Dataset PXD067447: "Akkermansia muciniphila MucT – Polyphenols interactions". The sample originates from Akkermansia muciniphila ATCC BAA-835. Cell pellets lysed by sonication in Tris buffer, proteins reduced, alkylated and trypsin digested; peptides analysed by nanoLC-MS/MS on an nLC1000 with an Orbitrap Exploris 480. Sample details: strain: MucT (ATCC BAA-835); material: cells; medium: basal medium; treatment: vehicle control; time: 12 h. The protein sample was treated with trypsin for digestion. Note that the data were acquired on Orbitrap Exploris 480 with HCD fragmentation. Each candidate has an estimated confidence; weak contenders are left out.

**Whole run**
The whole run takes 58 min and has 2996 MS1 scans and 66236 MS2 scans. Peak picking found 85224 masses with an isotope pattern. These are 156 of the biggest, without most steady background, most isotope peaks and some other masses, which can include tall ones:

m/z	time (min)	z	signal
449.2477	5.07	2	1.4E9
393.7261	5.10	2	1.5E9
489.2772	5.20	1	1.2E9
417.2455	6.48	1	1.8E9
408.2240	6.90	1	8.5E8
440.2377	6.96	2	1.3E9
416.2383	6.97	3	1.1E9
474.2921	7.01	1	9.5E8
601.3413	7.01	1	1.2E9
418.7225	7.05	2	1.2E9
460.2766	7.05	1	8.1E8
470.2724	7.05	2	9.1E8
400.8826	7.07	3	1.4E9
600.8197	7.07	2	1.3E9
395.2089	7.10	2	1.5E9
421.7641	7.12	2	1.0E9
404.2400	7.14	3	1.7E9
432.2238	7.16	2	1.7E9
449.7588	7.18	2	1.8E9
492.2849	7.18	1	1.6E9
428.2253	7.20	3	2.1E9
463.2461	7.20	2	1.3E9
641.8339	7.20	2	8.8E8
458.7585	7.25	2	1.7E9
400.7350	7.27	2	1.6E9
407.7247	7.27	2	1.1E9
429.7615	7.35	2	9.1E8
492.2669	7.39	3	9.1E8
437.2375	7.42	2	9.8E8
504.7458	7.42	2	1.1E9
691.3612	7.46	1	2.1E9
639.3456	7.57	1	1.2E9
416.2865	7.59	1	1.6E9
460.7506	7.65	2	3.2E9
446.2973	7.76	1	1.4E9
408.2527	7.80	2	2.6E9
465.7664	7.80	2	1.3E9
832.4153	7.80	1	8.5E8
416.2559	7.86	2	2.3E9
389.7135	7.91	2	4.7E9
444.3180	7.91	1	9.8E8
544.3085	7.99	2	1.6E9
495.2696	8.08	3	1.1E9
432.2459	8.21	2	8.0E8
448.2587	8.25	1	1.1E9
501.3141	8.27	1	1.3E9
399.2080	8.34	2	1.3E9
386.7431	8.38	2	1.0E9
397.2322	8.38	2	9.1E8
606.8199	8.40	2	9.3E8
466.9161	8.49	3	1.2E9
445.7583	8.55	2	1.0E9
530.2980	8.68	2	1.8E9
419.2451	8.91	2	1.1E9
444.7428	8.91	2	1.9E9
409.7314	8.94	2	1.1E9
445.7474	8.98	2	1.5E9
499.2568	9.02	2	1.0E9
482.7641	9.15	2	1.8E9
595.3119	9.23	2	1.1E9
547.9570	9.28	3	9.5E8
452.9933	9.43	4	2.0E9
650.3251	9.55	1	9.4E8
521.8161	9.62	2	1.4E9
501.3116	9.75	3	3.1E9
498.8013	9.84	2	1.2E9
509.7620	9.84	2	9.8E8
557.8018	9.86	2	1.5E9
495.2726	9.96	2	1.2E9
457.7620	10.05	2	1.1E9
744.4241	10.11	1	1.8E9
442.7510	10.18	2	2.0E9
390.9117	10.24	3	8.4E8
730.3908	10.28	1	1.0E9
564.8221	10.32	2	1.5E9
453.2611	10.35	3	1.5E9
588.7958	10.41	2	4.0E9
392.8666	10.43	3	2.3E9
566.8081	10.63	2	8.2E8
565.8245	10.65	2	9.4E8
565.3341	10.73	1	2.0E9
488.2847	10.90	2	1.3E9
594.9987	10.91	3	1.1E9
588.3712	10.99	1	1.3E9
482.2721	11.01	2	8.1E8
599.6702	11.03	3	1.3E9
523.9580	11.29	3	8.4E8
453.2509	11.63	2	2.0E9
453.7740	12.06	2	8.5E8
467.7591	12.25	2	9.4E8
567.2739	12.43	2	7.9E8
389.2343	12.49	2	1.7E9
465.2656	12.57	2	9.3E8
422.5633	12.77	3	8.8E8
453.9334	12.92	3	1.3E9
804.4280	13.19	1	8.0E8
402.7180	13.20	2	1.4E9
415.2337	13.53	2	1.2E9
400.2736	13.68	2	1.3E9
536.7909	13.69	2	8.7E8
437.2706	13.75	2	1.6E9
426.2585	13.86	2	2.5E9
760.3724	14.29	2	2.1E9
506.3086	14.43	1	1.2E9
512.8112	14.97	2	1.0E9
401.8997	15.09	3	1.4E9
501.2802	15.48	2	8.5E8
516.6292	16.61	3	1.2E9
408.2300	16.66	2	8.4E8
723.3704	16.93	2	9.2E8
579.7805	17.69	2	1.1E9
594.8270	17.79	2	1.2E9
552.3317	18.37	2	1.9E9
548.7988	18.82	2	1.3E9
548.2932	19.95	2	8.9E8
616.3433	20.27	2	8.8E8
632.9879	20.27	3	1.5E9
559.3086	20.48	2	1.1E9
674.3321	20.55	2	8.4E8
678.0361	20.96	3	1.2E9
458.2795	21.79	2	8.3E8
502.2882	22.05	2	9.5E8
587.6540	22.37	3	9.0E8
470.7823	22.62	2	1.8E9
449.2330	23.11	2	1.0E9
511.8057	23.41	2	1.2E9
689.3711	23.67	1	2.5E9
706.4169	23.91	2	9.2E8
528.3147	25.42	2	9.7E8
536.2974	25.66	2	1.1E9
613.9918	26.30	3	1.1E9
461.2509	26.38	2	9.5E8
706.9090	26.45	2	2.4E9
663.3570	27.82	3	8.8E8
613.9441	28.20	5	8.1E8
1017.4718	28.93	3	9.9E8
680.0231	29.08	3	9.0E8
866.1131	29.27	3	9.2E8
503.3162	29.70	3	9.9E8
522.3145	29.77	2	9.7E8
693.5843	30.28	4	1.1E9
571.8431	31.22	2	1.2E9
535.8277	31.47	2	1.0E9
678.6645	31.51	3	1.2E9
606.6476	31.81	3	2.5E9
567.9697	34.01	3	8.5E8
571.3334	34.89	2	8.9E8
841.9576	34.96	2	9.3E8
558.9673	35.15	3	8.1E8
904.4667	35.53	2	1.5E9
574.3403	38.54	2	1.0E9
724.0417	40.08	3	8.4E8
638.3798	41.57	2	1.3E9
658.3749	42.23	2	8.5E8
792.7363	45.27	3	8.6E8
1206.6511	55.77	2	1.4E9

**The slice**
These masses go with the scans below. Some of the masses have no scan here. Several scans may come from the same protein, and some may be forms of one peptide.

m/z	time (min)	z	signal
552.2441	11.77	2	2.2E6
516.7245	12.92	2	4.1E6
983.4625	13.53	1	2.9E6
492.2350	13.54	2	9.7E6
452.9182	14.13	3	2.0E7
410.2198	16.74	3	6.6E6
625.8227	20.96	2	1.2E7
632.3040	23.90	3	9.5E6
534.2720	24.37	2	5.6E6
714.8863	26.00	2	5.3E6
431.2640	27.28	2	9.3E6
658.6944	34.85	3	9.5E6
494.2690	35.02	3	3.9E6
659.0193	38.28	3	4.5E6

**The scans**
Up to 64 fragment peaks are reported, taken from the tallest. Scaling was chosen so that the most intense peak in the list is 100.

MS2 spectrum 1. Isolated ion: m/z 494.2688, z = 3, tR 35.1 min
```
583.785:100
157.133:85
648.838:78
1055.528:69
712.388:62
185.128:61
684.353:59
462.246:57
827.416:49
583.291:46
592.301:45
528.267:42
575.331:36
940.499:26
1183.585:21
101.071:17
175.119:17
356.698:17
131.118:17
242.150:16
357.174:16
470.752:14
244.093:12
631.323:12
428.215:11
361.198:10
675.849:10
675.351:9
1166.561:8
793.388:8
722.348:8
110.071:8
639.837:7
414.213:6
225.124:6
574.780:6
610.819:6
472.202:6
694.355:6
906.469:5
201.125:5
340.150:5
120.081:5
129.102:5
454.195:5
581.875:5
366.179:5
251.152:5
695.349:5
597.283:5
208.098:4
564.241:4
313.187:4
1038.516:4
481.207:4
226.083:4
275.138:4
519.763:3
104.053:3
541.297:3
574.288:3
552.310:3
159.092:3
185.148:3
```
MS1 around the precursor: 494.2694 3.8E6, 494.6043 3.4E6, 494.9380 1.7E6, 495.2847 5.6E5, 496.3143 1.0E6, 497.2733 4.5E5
Rank 1: IALQDLDHITWR
Probability: 99%
Protein: Helicase domain protein (Amuc_1519, B2ULF3)
Identified fragments:
ion	m/z
y1	175.119
y2	361.198
y3	462.246
y4	575.331
y5	712.388
y5 2+	356.698
y6	827.416
y6 2+	414.213
y7	940.499
y7 2+	470.752
y8	1055.528
y8 2+	528.267
y9	1183.585
y9 2+	592.301
y10 2+	648.838
y11 2+	684.353
b2	185.128
b5	541.297
b8	906.469
y9-NH3	1166.561
y9-H2O 2+	583.291
y9-NH3 2+	583.785
y10-H2O 2+	639.837
y11-H2O 2+	675.351
y11-NH3 2+	675.849
a2	157.133
int. LQ	242.150
int. QD	244.093
int. HI	251.152
int. ALQ	313.187
int. LQD	357.174
int. LDH	366.179
int. ALQD	428.215
int. QDLD	472.202
int. DLDH	481.207
Imm-Q	101.071
Imm-H	110.071
Imm-W	159.092

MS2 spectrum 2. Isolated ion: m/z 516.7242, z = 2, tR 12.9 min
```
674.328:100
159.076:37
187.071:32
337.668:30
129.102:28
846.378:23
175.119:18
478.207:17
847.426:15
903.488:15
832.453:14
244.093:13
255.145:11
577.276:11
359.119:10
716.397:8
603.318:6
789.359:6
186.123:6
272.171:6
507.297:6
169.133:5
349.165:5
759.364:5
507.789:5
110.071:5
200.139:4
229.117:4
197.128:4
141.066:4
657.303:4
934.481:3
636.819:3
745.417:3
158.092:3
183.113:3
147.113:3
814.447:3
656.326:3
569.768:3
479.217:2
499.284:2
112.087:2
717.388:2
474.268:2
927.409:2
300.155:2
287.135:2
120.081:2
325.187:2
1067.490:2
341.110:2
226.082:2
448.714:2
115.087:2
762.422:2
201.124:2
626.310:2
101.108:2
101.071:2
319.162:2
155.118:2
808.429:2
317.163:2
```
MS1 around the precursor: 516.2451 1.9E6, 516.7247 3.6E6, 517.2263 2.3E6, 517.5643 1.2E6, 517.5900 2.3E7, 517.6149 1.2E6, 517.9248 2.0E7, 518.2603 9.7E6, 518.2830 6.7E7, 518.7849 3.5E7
Rank 1: DAGDPVECAR
Probability: 99%
Protein: Imidazole glycerol phosphate synthase subunit HisF (hisF, B2UQA2)
Identified fragments:
ion	m/z
y1	175.119
y3	349.165
y4	478.207
y5	577.276
y6	674.328
y6 2+	337.668
y7	789.359
y8	846.378
b2	187.071
b3	244.093
b4	359.119
y1-NH3	158.092
y6-NH3	657.303
b3-H2O	226.082
b4-H2O	341.110
a2	159.076
int. PV-CO	169.133
int. PV	197.128
int. VE-CO	201.124
int. VE	229.117
Imm-R-NH3	112.087

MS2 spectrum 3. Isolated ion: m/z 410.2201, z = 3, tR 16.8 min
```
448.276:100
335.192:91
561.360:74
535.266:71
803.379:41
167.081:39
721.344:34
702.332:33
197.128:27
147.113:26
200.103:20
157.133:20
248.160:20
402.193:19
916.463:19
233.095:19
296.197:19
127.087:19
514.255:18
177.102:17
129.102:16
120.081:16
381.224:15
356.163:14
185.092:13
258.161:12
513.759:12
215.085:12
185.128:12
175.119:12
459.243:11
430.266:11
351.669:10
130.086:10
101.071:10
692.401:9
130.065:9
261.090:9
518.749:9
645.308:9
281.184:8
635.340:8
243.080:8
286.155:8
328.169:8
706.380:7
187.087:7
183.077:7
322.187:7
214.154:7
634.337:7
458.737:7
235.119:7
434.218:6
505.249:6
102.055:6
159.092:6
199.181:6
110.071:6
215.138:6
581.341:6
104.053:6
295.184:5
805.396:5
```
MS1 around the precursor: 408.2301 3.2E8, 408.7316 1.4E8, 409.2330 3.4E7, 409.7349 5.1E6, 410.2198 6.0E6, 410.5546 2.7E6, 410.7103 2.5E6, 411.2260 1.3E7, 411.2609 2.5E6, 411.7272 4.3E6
Rank 1: IAQLTGGEHFR
Probability: 50%
Lower-ranked matches: IAQITGGEHFR (prob. 50%)
The I/L forms fit the peaks equally well.
Protein: von Willebrand factor type A (Amuc_1778, B2UMP0)
Identified fragments (first sequence):
ion	m/z
y1	175.119
y2	322.187
y3	459.243
y5	645.308
y6	702.332
y6 2+	351.669
y7	803.379
y7 2+	402.193
y8	916.463
y8 2+	458.737
b2	185.128
y9-H2O 2+	513.759
y9-NH3 2+	514.255
a2	157.133
Imm-Q	101.071
Imm-E	102.055
Imm-H	110.071
Imm-F	120.081

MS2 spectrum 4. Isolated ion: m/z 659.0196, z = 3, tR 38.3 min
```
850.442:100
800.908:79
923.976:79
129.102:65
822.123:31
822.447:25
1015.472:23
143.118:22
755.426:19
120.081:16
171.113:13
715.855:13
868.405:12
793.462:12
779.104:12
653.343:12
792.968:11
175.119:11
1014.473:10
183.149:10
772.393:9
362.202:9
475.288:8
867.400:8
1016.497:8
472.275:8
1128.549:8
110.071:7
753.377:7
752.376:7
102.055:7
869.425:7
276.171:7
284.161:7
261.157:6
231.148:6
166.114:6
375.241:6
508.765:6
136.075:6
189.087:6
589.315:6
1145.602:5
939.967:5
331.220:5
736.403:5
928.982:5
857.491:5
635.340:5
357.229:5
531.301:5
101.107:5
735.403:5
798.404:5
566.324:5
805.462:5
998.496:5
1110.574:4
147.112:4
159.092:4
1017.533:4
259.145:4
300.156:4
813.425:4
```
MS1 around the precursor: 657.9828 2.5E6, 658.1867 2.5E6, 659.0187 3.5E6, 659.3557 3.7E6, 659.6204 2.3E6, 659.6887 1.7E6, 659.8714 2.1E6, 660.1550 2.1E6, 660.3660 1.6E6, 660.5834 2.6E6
Rank 1: KFVGLDAVEWAVEAERR
Probability: 99%
Protein: Imidazole glycerol phosphate synthase subunit HisF (hisF, B2UQA2)
Identified fragments:
ion	m/z
y1	175.119
y2	331.220
y2 2+	166.114
y4	531.301
y8 2+	508.765
y12 2+	715.855
y13 2+	772.393
y14 2+	800.908
y15 2+	850.442
y16 2+	923.976
b2	276.171
b3	375.241
b10	1145.602
y7-NH3	813.425
y9-NH3	1128.549
b2-NH3	259.145
b3-H2O	357.229
a1	101.107
precursor-NH3 3+	653.343
int. GL-CO	143.118
int. GL	171.113
int. LDA	300.156
Imm-E	102.055
Imm-F	120.081
Imm-W	159.092
Likely interfering peptide: TSIFDYTCLPR [z=2] - b2 189.087, y5 589.315, y6 752.376, y7 867.400, y8 1014.473

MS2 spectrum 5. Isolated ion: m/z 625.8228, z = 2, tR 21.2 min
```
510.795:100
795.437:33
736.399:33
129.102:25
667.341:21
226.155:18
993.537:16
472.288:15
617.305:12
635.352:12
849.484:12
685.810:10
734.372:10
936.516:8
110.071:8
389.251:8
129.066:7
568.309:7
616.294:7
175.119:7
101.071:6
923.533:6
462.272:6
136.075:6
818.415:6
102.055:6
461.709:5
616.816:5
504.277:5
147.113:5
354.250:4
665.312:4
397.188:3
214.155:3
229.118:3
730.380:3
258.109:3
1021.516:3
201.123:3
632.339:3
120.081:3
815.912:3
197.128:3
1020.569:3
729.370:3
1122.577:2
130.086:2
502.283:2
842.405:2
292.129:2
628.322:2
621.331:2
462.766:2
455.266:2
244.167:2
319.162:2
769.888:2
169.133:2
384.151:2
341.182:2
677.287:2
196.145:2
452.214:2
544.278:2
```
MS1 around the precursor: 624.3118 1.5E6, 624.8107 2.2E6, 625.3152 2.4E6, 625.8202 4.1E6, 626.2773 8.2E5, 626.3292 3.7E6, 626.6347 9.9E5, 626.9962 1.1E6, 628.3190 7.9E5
Rank 1: GAEGSITYPTVR
Probability: 99%
Protein: von Willebrand factor type A (Amuc_1778, B2UMP0)
Identified fragments:
ion	m/z
y1	175.119
y4	472.288
y5	635.352
y6	736.399
y7	849.484
y8	936.516
y9	993.537
y10	1122.577
b2	129.066
b3	258.109
b7	616.294
y4-NH3	455.266
b5-H2O	384.151
a2	101.071
precursor-H2O 2+	616.816
precursor-NH3 2+	617.305
Imm-E	102.055
Imm-Y	136.075

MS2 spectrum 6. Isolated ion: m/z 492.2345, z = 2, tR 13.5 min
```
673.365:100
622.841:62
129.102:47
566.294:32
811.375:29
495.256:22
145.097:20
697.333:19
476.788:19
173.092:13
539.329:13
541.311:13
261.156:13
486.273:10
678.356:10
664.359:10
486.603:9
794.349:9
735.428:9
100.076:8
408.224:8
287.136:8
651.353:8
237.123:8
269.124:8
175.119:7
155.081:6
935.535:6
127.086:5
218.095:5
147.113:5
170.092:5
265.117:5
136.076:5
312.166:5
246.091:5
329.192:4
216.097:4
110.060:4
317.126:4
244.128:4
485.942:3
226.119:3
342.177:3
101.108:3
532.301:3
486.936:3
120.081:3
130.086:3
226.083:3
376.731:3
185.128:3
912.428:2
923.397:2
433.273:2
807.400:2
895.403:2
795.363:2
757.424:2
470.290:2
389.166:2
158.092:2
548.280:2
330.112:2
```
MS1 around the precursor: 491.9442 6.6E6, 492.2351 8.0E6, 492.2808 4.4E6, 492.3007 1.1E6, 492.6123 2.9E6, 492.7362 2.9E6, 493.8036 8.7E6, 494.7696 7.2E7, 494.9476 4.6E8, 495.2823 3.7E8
Rank 1: ATNMASFNK
Probability: 99%
Protein: von Willebrand factor type A (Amuc_1778, B2UMP0)
Identified fragments:
ion	m/z
y1	147.113
y2	261.156
y3	408.224
y4	495.256
y5	566.294
y6	697.333
y7	811.375
y8	912.428
b2	173.092
b3	287.136
y1-H2O	129.102
y1-NH3	130.086
y2-NH3	244.128
y5-H2O	548.280
y7-NH3	794.349
y8-NH3	895.403
b2-H2O	155.081
b3-H2O	269.124
a2	145.097
int. NMA	317.126
Imm-K	101.108
Imm-F	120.081

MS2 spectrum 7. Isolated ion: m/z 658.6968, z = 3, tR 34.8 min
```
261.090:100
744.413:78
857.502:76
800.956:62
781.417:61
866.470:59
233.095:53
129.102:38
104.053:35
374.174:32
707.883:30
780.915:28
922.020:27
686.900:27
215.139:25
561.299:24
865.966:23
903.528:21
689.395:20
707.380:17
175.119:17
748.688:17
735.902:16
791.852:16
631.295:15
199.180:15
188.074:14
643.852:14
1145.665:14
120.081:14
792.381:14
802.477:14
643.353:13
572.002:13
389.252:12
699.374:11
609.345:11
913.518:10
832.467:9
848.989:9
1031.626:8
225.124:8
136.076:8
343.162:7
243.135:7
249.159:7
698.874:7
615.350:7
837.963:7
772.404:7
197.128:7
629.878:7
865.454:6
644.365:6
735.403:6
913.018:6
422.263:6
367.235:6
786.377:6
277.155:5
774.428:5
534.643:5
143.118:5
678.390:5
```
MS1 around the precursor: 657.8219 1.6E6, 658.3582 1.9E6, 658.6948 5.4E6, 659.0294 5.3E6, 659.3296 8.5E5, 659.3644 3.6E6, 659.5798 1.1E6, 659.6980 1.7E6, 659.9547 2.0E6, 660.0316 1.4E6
Rank 1: MELIDNINKTLKGDLTR
Probability: 99%
Protein: Helicase domain protein (Amuc_1519, B2ULF3)
Identified fragments:
ion	m/z
y1	175.119
y3	389.252
y5	561.299
y6	689.395
y7	802.477
y8	903.528
y9	1031.626
y10	1145.665
y11 2+	629.878
y12 2+	686.900
y13 2+	744.413
y14 2+	800.956
y15 2+	857.502
y15 3+	572.002
y16 2+	922.020
b2	261.090
b3	374.174
b11 2+	643.353
b13 2+	735.902
y12-NH3 2+	678.390
y13-H2O 2+	735.403
y15-NH3 2+	848.989
y16-H2O 2+	913.018
b12-NH3 2+	698.874
a2	233.095
int. TL-H2O	197.128
int. TL	215.139
int. EL-H2O	225.124
int. EL	243.135
int. IDN	343.162
Imm-M	104.053
b11 2+ 13C	643.852
b12-NH3 2+ 13C	699.374
y16-H2O 2+ 13C	913.518

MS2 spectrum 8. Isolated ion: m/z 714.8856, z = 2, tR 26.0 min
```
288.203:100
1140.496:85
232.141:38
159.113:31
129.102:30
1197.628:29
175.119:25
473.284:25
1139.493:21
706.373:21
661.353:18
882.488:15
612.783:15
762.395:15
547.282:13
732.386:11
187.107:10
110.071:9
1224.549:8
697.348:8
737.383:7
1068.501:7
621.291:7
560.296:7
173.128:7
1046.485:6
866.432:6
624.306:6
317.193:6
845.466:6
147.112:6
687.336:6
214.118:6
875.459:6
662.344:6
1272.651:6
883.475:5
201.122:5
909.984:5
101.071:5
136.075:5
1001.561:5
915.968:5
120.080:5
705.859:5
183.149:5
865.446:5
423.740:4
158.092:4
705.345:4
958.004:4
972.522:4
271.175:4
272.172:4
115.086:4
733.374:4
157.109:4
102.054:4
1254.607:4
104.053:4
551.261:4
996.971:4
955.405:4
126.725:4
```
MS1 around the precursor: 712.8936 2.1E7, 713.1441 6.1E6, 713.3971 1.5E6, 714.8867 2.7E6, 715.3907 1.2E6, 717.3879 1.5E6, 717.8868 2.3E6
Rank 1: RIIPC(+71.04)LDVTDGR
Probability: 35%
Lower-ranked matches: anything else (prob. 65%)
Protein: Imidazole glycerol phosphate synthase subunit HisF (hisF, B2UQA2), if the peptide is right
Identified fragments:
ion	m/z
y1	175.119
y2	232.141
y5	547.282
y9	1046.485
y11	1272.651
b7	882.488
b10	1197.628
y1-H2O	157.109
y1-NH3	158.092
b7-NH3	865.446
precursor-NH3 2+	706.373

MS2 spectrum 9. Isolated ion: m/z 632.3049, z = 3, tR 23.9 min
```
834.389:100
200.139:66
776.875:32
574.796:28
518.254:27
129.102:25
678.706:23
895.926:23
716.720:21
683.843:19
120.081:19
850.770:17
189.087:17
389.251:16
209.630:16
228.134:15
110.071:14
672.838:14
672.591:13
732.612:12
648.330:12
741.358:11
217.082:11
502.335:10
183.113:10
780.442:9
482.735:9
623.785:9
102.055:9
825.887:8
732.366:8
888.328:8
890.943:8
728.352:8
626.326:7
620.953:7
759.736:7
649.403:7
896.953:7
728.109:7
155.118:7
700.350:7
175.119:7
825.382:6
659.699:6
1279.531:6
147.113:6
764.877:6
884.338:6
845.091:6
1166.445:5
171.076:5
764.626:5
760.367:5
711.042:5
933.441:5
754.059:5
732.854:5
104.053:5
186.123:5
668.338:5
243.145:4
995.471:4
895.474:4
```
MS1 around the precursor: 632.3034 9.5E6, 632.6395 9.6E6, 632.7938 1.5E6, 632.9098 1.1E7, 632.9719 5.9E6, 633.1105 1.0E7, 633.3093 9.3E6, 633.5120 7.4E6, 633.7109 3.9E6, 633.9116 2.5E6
Rank 1: NLDADDREADMFIGGKK
Probability: 99%
Protein: Helicase domain protein (Amuc_1519, B2ULF3)
Identified fragments:
ion	m/z
y1	147.113
y4	389.251
y5	502.335
y6	649.403
y7	780.442
y8	895.474
y11 2+	626.326
y12 2+	683.843
y13 2+	741.358
y14 2+	776.875
y14 3+	518.254
y15 2+	834.389
b2	228.134
y1-H2O	129.102
y15-H2O 2+	825.382
a2	200.139
int. GK	186.123
int. GGK	243.145
Imm-E	102.055
Imm-M	104.053
Imm-F	120.081
y15-H2O 2+ 13C	825.887

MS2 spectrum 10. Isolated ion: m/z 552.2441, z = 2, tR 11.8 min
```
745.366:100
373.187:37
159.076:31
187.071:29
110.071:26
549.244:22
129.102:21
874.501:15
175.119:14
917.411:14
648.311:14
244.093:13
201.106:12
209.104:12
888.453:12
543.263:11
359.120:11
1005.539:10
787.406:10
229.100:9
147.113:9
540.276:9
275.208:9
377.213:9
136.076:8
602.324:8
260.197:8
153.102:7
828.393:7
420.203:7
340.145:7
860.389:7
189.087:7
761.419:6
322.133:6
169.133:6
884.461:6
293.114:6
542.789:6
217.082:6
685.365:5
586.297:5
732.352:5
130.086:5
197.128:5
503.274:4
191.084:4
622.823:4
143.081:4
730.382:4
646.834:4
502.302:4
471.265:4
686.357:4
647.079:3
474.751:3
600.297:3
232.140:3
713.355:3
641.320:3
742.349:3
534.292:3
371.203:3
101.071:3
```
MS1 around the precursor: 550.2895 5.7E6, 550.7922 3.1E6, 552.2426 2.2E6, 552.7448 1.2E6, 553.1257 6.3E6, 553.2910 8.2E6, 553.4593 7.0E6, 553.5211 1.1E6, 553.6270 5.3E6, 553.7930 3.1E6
Relative to scan 2, this peptide measures about 71.04 Da heavier. Recurring here: scan 2's b2, b3, b4 and y1. Moved by the same mass, divided by the ion's charge: scan 2's y3 to 420.203, y4 to 549.244, y5 to 648.311, y6 to 745.366, y6 2+ to 373.187.
Rank 1: DAGDPVEC(+71.04)AR
Probability: 75%
Lower-ranked matches: anything else (prob. 25%)
Protein: Imidazole glycerol phosphate synthase subunit HisF (hisF, B2UQA2), if the peptide is right
Identified fragments:
ion	m/z
y1	175.119
y3	420.203
y4	549.244
y5	648.311
y6	745.366
y6 2+	373.187
y7	860.389
y8	917.411
b2	187.071
b3	244.093
b4	359.120
a2	159.076
int. PV-CO	169.133
int. PV	197.128

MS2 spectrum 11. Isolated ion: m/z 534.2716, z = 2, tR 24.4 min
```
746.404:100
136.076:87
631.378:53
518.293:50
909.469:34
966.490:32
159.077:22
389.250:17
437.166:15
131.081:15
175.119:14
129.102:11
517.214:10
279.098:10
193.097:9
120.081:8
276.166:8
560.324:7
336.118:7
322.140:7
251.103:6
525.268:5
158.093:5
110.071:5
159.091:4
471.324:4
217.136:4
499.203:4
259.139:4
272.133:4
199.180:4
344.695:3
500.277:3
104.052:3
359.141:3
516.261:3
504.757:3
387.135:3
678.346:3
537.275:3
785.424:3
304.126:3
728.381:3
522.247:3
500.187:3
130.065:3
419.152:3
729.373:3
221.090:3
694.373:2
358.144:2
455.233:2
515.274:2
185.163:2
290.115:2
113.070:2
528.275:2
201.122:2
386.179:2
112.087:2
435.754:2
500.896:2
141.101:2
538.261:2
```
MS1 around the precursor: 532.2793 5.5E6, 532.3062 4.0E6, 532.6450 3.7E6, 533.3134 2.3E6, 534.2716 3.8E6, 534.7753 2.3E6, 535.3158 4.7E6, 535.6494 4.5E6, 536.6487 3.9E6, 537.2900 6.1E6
Rank 1: TGYDIELTR
Probability: 99%
Protein: Imidazole glycerol phosphate synthase subunit HisF (hisF, B2UQA2)
Identified fragments:
ion	m/z
y1	175.119
y2	276.166
y3	389.250
y4	518.293
y5	631.378
y6	746.404
y7	909.469
y7 2+	455.233
y8	966.490
b2	159.077
b3	322.140
b4	437.166
y1-NH3	158.093
y2-NH3	259.139
y4-H2O	500.277
y6-NH3	729.373
b3-H2O	304.126
b4-H2O	419.152
a2	131.081
precursor-H2O 2+	525.268
int. GY-CO	193.097
int. GY	221.090
int. YD-CO	251.103
int. YD	279.098
int. GYD	336.118
Imm-R-NH3	112.087
Imm-Y	136.076

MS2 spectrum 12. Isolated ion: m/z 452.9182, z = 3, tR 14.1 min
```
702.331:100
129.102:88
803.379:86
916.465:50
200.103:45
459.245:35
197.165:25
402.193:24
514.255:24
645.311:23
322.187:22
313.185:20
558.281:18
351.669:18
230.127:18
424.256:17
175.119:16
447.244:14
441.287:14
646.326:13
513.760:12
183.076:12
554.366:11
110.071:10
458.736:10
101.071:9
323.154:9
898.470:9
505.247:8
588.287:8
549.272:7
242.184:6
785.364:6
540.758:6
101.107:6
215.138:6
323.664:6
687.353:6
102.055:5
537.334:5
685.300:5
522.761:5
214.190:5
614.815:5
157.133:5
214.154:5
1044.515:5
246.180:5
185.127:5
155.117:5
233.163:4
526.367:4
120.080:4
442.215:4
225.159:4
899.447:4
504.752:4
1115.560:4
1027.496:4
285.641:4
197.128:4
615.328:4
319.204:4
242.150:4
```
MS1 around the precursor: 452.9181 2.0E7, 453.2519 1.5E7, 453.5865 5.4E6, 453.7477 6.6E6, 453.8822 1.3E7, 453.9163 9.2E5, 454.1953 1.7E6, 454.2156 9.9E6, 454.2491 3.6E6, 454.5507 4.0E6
Rank 1: KIAQLTGGEHFR
Probability: 50%
Lower-ranked matches: KIAQITGGEHFR (prob. 50%)
The I/L forms fit the peaks equally well.
Protein: von Willebrand factor type A (Amuc_1778, B2UMP0)
Identified fragments (first sequence):
ion	m/z
y1	175.119
y2	322.187
y3	459.245
y3 2+	230.127
y4	588.287
y5	645.311
y5 2+	323.154
y6	702.331
y6 2+	351.669
y7	803.379
y7 2+	402.193
y8	916.465
y8 2+	458.736
y9	1044.515
y9 2+	522.761
y10	1115.560
y10 2+	558.281
b2	242.184
b4	441.287
b5	554.366
y3-NH3	442.215
y4-H2O 2+	285.641
y6-NH3	685.300
y7-H2O	785.364
y8-NH3	899.447
y9-NH3	1027.496
y9-H2O 2+	513.760
y9-NH3 2+	514.255
y10-H2O 2+	549.272
b2-NH3	225.159
b4-NH3	424.256
b5-NH3	537.334
b6-H2O 2+	319.204
a1	101.107
a2	214.190
a5	526.367
precursor-NH3 3+	447.244
int. IA-CO	157.133
int. IA	185.127
int. LT-H2O	197.128
int. AQ	200.103
int. QL-CO	214.154
int. LT	215.138
int. QL	242.150
int. IAQ	313.185
Imm-Q	101.071
Imm-E	102.055
Imm-H	110.071
Imm-F	120.080

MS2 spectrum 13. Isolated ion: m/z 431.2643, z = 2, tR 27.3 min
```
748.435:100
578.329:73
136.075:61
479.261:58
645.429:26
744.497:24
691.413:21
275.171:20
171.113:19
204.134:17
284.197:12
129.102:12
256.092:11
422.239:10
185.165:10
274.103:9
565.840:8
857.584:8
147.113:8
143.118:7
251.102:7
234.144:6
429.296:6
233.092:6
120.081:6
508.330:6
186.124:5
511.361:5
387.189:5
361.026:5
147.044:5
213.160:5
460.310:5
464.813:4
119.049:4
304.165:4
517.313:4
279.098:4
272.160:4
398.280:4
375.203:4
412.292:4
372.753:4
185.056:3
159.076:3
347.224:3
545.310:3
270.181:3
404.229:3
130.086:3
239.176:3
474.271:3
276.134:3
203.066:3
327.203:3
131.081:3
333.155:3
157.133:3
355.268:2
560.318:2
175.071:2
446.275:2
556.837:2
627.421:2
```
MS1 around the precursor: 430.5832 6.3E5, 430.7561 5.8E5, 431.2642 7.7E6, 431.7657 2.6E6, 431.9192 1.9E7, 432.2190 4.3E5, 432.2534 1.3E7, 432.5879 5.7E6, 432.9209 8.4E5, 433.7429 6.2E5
Rank 1: IGIVGFAGK
Probability: 99%
Protein: von Willebrand factor type A (Amuc_1778, B2UMP0)
Identified fragments:
ion	m/z
y1	147.113
y2	204.134
y3	275.171
y4	422.239
y5	479.261
y6	578.329
y7	691.413
y8	748.435
b2	171.113
b3	284.197
y1-H2O	129.102
y1-NH3	130.086
y2-H2O	186.124
y4-H2O	404.229
a2	143.118
int. IV-CO	185.165
int. IV	213.160
int. GIV	270.181
int. GFA	276.134
int. VGF	304.165
int. GIVG	327.203
int. GFAG	333.155
int. VGFA	375.203
Imm-F	120.081
Likely interfering peptide: YDSALVGKLISK [z=3] - y2 234.144, b2 279.098, y4 460.310, y6 645.429, y7 744.497, y8 857.584

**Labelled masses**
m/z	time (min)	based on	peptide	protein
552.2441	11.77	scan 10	DAGDPVEC(+71.04)AR (uncertain)	hisF, if the peptide is right
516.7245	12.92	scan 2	DAGDPVECAR	hisF
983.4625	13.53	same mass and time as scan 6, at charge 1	ATNMASFNK	von Willebrand factor type A (B2UMP0)
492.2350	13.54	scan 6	ATNMASFNK	von Willebrand factor type A (B2UMP0)
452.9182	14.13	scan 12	KIAQLTGGEHFR (I or L uncertain)	von Willebrand factor type A (B2UMP0)
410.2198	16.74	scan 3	IAQLTGGEHFR (I or L uncertain)	von Willebrand factor type A (B2UMP0)
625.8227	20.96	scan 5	GAEGSITYPTVR	von Willebrand factor type A (B2UMP0)
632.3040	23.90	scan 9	NLDADDREADMFIGGKK	Helicase domain protein (B2ULF3)
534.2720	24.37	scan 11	TGYDIELTR	hisF
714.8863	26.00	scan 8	RIIPC(+71.04)LDVTDGR (only a guess)	hisF, if the peptide is right
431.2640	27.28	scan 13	IGIVGFAGK	von Willebrand factor type A (B2UMP0)
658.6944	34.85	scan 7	MELIDNINKTLKGDLTR	Helicase domain protein (B2ULF3)
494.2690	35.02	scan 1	IALQDLDHITWR	Helicase domain protein (B2ULF3)
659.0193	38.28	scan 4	KFVGLDAVEWAVEAERR	hisF

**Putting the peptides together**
- Scans 1, 7 and 9: 3 peptides of Helicase domain protein (Amuc_1519, B2ULF3). These scans cover residues 1-17, 626-642 and 645-656 of its 1078 residues.
- Scans 2, 4 and 11: 3 peptides of Imidazole glycerol phosphate synthase subunit HisF (hisF, B2UQA2). These scans cover residues 28-37, 148-164 and 181-189 of its 255 residues. Scans 8 and 10 may belong here too.
- Scans 3, 5, 6, 12 and 13: 5 peptides of von Willebrand factor type A (Amuc_1778, B2UMP0). These scans cover residues 30-41, 136-144 and 257-277 of its 328 residues.